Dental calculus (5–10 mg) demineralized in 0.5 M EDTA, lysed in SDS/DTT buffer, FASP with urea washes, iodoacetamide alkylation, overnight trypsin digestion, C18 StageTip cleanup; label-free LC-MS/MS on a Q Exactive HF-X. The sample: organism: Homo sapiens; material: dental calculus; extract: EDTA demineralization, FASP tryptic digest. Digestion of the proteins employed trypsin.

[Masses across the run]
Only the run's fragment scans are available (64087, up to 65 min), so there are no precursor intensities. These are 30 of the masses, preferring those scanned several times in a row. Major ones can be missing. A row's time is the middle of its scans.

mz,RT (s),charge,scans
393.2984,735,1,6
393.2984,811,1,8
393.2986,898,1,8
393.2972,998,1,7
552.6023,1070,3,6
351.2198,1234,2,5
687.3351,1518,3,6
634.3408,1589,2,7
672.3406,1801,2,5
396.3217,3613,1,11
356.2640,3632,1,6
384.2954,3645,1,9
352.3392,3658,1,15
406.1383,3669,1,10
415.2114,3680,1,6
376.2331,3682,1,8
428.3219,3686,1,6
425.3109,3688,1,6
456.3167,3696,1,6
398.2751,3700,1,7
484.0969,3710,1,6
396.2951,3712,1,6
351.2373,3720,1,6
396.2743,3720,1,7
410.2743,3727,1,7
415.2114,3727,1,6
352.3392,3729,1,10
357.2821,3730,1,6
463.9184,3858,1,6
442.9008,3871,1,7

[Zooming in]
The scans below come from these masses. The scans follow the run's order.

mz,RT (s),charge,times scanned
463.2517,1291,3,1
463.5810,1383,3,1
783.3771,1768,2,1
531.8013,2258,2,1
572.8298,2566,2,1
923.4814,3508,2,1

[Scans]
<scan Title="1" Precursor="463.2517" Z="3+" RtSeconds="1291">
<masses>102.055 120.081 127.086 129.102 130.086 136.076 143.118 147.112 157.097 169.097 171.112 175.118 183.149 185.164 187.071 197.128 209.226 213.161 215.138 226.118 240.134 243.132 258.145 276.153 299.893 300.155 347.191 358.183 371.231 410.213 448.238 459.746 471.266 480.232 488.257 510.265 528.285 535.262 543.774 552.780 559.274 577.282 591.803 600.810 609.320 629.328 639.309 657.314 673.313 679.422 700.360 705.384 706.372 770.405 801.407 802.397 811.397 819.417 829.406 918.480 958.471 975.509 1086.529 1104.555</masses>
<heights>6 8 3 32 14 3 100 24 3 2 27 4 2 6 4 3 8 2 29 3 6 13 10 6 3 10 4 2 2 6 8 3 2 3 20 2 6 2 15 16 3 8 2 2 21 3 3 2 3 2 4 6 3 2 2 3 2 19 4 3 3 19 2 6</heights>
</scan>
Hits:
* AVLEGVNKETAEK: 0.99
Peak identities:
102.06	imm(E)
129.10	y1-H2O
130.09	y1-NH3
143.12	a2
147.11	y1
157.10	int. GV
171.11	b2
185.16	int. VL-CO
187.07	int. EG
213.16	int. VL
215.14	int. LE-CO
243.13	int. LE
258.15	y2-H2O
276.15	y2
300.16	int. LEG
347.19	y3
410.21	y7++
448.24	y4
459.75	y8++
488.26	y9++
543.77	y10-H2O++
552.78	y10++
559.27	y5-H2O
577.28	y5
600.81	y11-NH3++
609.32	y11++
801.41	y7-H2O
802.40	y7-NH3
819.42	y7
918.48	y8
975.51	y9
1086.53	y10-H2O
1104.56	y10

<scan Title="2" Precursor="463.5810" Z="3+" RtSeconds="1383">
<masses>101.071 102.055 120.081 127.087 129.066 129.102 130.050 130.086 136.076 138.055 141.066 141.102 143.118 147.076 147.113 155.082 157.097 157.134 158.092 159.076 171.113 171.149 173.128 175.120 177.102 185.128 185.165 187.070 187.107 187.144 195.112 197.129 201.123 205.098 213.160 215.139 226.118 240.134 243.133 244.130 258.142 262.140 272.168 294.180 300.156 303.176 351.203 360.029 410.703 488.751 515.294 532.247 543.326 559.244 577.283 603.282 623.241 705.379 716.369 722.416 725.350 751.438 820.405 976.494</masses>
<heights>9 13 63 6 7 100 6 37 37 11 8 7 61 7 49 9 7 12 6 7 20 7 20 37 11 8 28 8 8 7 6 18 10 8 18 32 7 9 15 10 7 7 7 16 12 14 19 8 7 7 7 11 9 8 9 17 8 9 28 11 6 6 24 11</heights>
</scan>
Against scan 1, the neutral mass is about 0.99 Da heavier. Recurring here: scan 1's b2, y1 and y5. Moved by the same mass, divided by the ion's charge: that scan's y7 to 820.41, y7++ to 410.70, y9 to 976.49, y9++ to 488.75.
Hits:
* AVLEGVN(deam)KETAEK: 0.99
Peak identities:
102.06	imm(E)
129.10	y1-H2O
130.09	y1-NH3
143.12	a2
147.11	y1
171.11	b2
258.14	y2-H2O
300.16	int. LEG
410.70	y7++
488.75	y9++
577.28	y5
705.38	y6
820.41	y7
976.49	y9

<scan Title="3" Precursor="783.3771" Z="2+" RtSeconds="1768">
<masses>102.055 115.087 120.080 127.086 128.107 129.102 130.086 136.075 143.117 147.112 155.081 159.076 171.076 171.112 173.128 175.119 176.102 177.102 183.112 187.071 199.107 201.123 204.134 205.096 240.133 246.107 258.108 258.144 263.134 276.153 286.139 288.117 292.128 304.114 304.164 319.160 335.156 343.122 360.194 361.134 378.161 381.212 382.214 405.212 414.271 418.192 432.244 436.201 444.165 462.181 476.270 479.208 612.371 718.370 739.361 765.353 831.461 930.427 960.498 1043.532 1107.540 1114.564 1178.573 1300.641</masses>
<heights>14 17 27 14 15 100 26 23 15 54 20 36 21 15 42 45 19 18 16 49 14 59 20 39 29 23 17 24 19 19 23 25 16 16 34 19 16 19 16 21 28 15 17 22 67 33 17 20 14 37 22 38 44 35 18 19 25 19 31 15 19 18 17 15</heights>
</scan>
Hits:
* VTGEAM(ox)ELNQSLEK isolated at M+1: 0.99
Peak identities:
102.06	imm(E)
129.10	y1-H2O
130.09	y1-NH3
147.11	y1
173.13	a2
183.11	b2-H2O
201.12	b2
240.13	b3-H2O
258.11	int. GEA
258.14	b3
276.15	y2
288.12	int. TGE
476.27	y4
718.37	y6
831.46	y7
960.50	y8
1043.53	y9-CH4SO
1107.54	y9
1114.56	y10-CH4SO
1178.57	y10
1300.64	y12-CH4SO

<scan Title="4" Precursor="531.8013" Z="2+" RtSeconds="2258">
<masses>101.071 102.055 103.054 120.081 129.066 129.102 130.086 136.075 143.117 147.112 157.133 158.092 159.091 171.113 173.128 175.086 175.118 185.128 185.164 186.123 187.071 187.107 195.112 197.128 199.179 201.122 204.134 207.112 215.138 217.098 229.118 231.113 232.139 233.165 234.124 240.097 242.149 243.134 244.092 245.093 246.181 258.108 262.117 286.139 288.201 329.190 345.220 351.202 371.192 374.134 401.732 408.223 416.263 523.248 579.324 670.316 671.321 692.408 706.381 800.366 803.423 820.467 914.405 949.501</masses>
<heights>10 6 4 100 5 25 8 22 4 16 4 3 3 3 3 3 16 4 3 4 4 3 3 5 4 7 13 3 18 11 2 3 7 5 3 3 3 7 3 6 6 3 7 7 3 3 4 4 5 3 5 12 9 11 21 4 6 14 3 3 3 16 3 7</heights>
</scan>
Hits:
* IEQLYALGR: 0.99
Peak identities:
101.07	imm(Q)
102.06	imm(E)
136.08	imm(Y)
158.09	y1-NH3
175.12	y1
215.14	a2
232.14	y2
242.15	int. ALG
243.13	b2
371.19	b3
416.26	y4
579.32	y5
692.41	y6
820.47	y7
949.50	y8

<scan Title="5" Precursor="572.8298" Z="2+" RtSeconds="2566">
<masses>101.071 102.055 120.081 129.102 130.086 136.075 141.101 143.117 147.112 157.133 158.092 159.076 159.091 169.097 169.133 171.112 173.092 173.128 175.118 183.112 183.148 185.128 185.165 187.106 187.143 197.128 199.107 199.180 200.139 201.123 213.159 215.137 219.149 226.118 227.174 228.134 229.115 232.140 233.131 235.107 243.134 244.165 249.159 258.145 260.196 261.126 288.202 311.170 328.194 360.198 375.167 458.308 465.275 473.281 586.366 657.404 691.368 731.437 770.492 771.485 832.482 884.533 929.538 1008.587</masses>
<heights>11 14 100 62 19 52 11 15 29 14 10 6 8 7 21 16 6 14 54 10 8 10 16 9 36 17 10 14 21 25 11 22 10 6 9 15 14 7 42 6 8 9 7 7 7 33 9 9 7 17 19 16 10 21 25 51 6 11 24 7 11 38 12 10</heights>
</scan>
Hits:
* M(ox)LNIAIIGAGR: 0.99
Peak identities:
158.09	y1-NH3
175.12	y1
197.13	b2-CH4SO
232.14	y2
233.13	a2
261.13	b2
311.17	b3-CH4SO
360.20	y4
375.17	b3
473.28	y5
586.37	y6
657.40	y7
770.49	y8
884.53	y9

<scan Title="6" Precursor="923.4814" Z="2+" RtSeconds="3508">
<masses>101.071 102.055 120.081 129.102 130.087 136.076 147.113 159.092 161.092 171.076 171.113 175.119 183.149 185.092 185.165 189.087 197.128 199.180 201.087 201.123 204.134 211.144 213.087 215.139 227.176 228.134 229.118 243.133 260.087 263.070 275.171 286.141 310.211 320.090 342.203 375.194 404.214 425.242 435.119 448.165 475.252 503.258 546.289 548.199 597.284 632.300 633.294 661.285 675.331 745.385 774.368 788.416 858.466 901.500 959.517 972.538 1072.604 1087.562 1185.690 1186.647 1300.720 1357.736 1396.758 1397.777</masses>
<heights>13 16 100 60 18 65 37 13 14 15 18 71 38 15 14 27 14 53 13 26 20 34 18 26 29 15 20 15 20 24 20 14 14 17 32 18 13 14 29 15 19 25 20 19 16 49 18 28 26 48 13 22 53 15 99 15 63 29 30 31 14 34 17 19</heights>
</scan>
Hits:
* ILDM(ox)GDLLTLIEQAQ(deam)R: 0.90
* ILDM(ox)GDLLTLIEQ(deam)AQR: 0.10
Peak identities under the best match:
101.07	imm(Q)
102.06	imm(E)
175.12	y1
199.18	a2
227.18	b2
286.14	int. GDL
320.09	int. DM(ox)G
342.20	b3
375.19	y3
425.24	b4-CH4SO
435.12	int. DM(ox)GD
503.26	y4
632.30	y5
633.29	a6
661.29	b6
745.39	y6
774.37	b7
858.47	y7
959.52	y8
1072.60	y9
1185.69	y10
1300.72	y11
1357.74	y12

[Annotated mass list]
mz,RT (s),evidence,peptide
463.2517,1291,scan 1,AVLEGVNKETAEK
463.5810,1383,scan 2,AVLEGVN(deam)KETAEK
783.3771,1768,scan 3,VTGEAM(ox)ELNQSLEK isolated at M+1
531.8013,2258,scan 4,IEQLYALGR
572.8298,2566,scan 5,M(ox)LNIAIIGAGR
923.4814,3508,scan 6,ILDM(ox)GDLLTLIEQAQ(deam)R (site uncertain)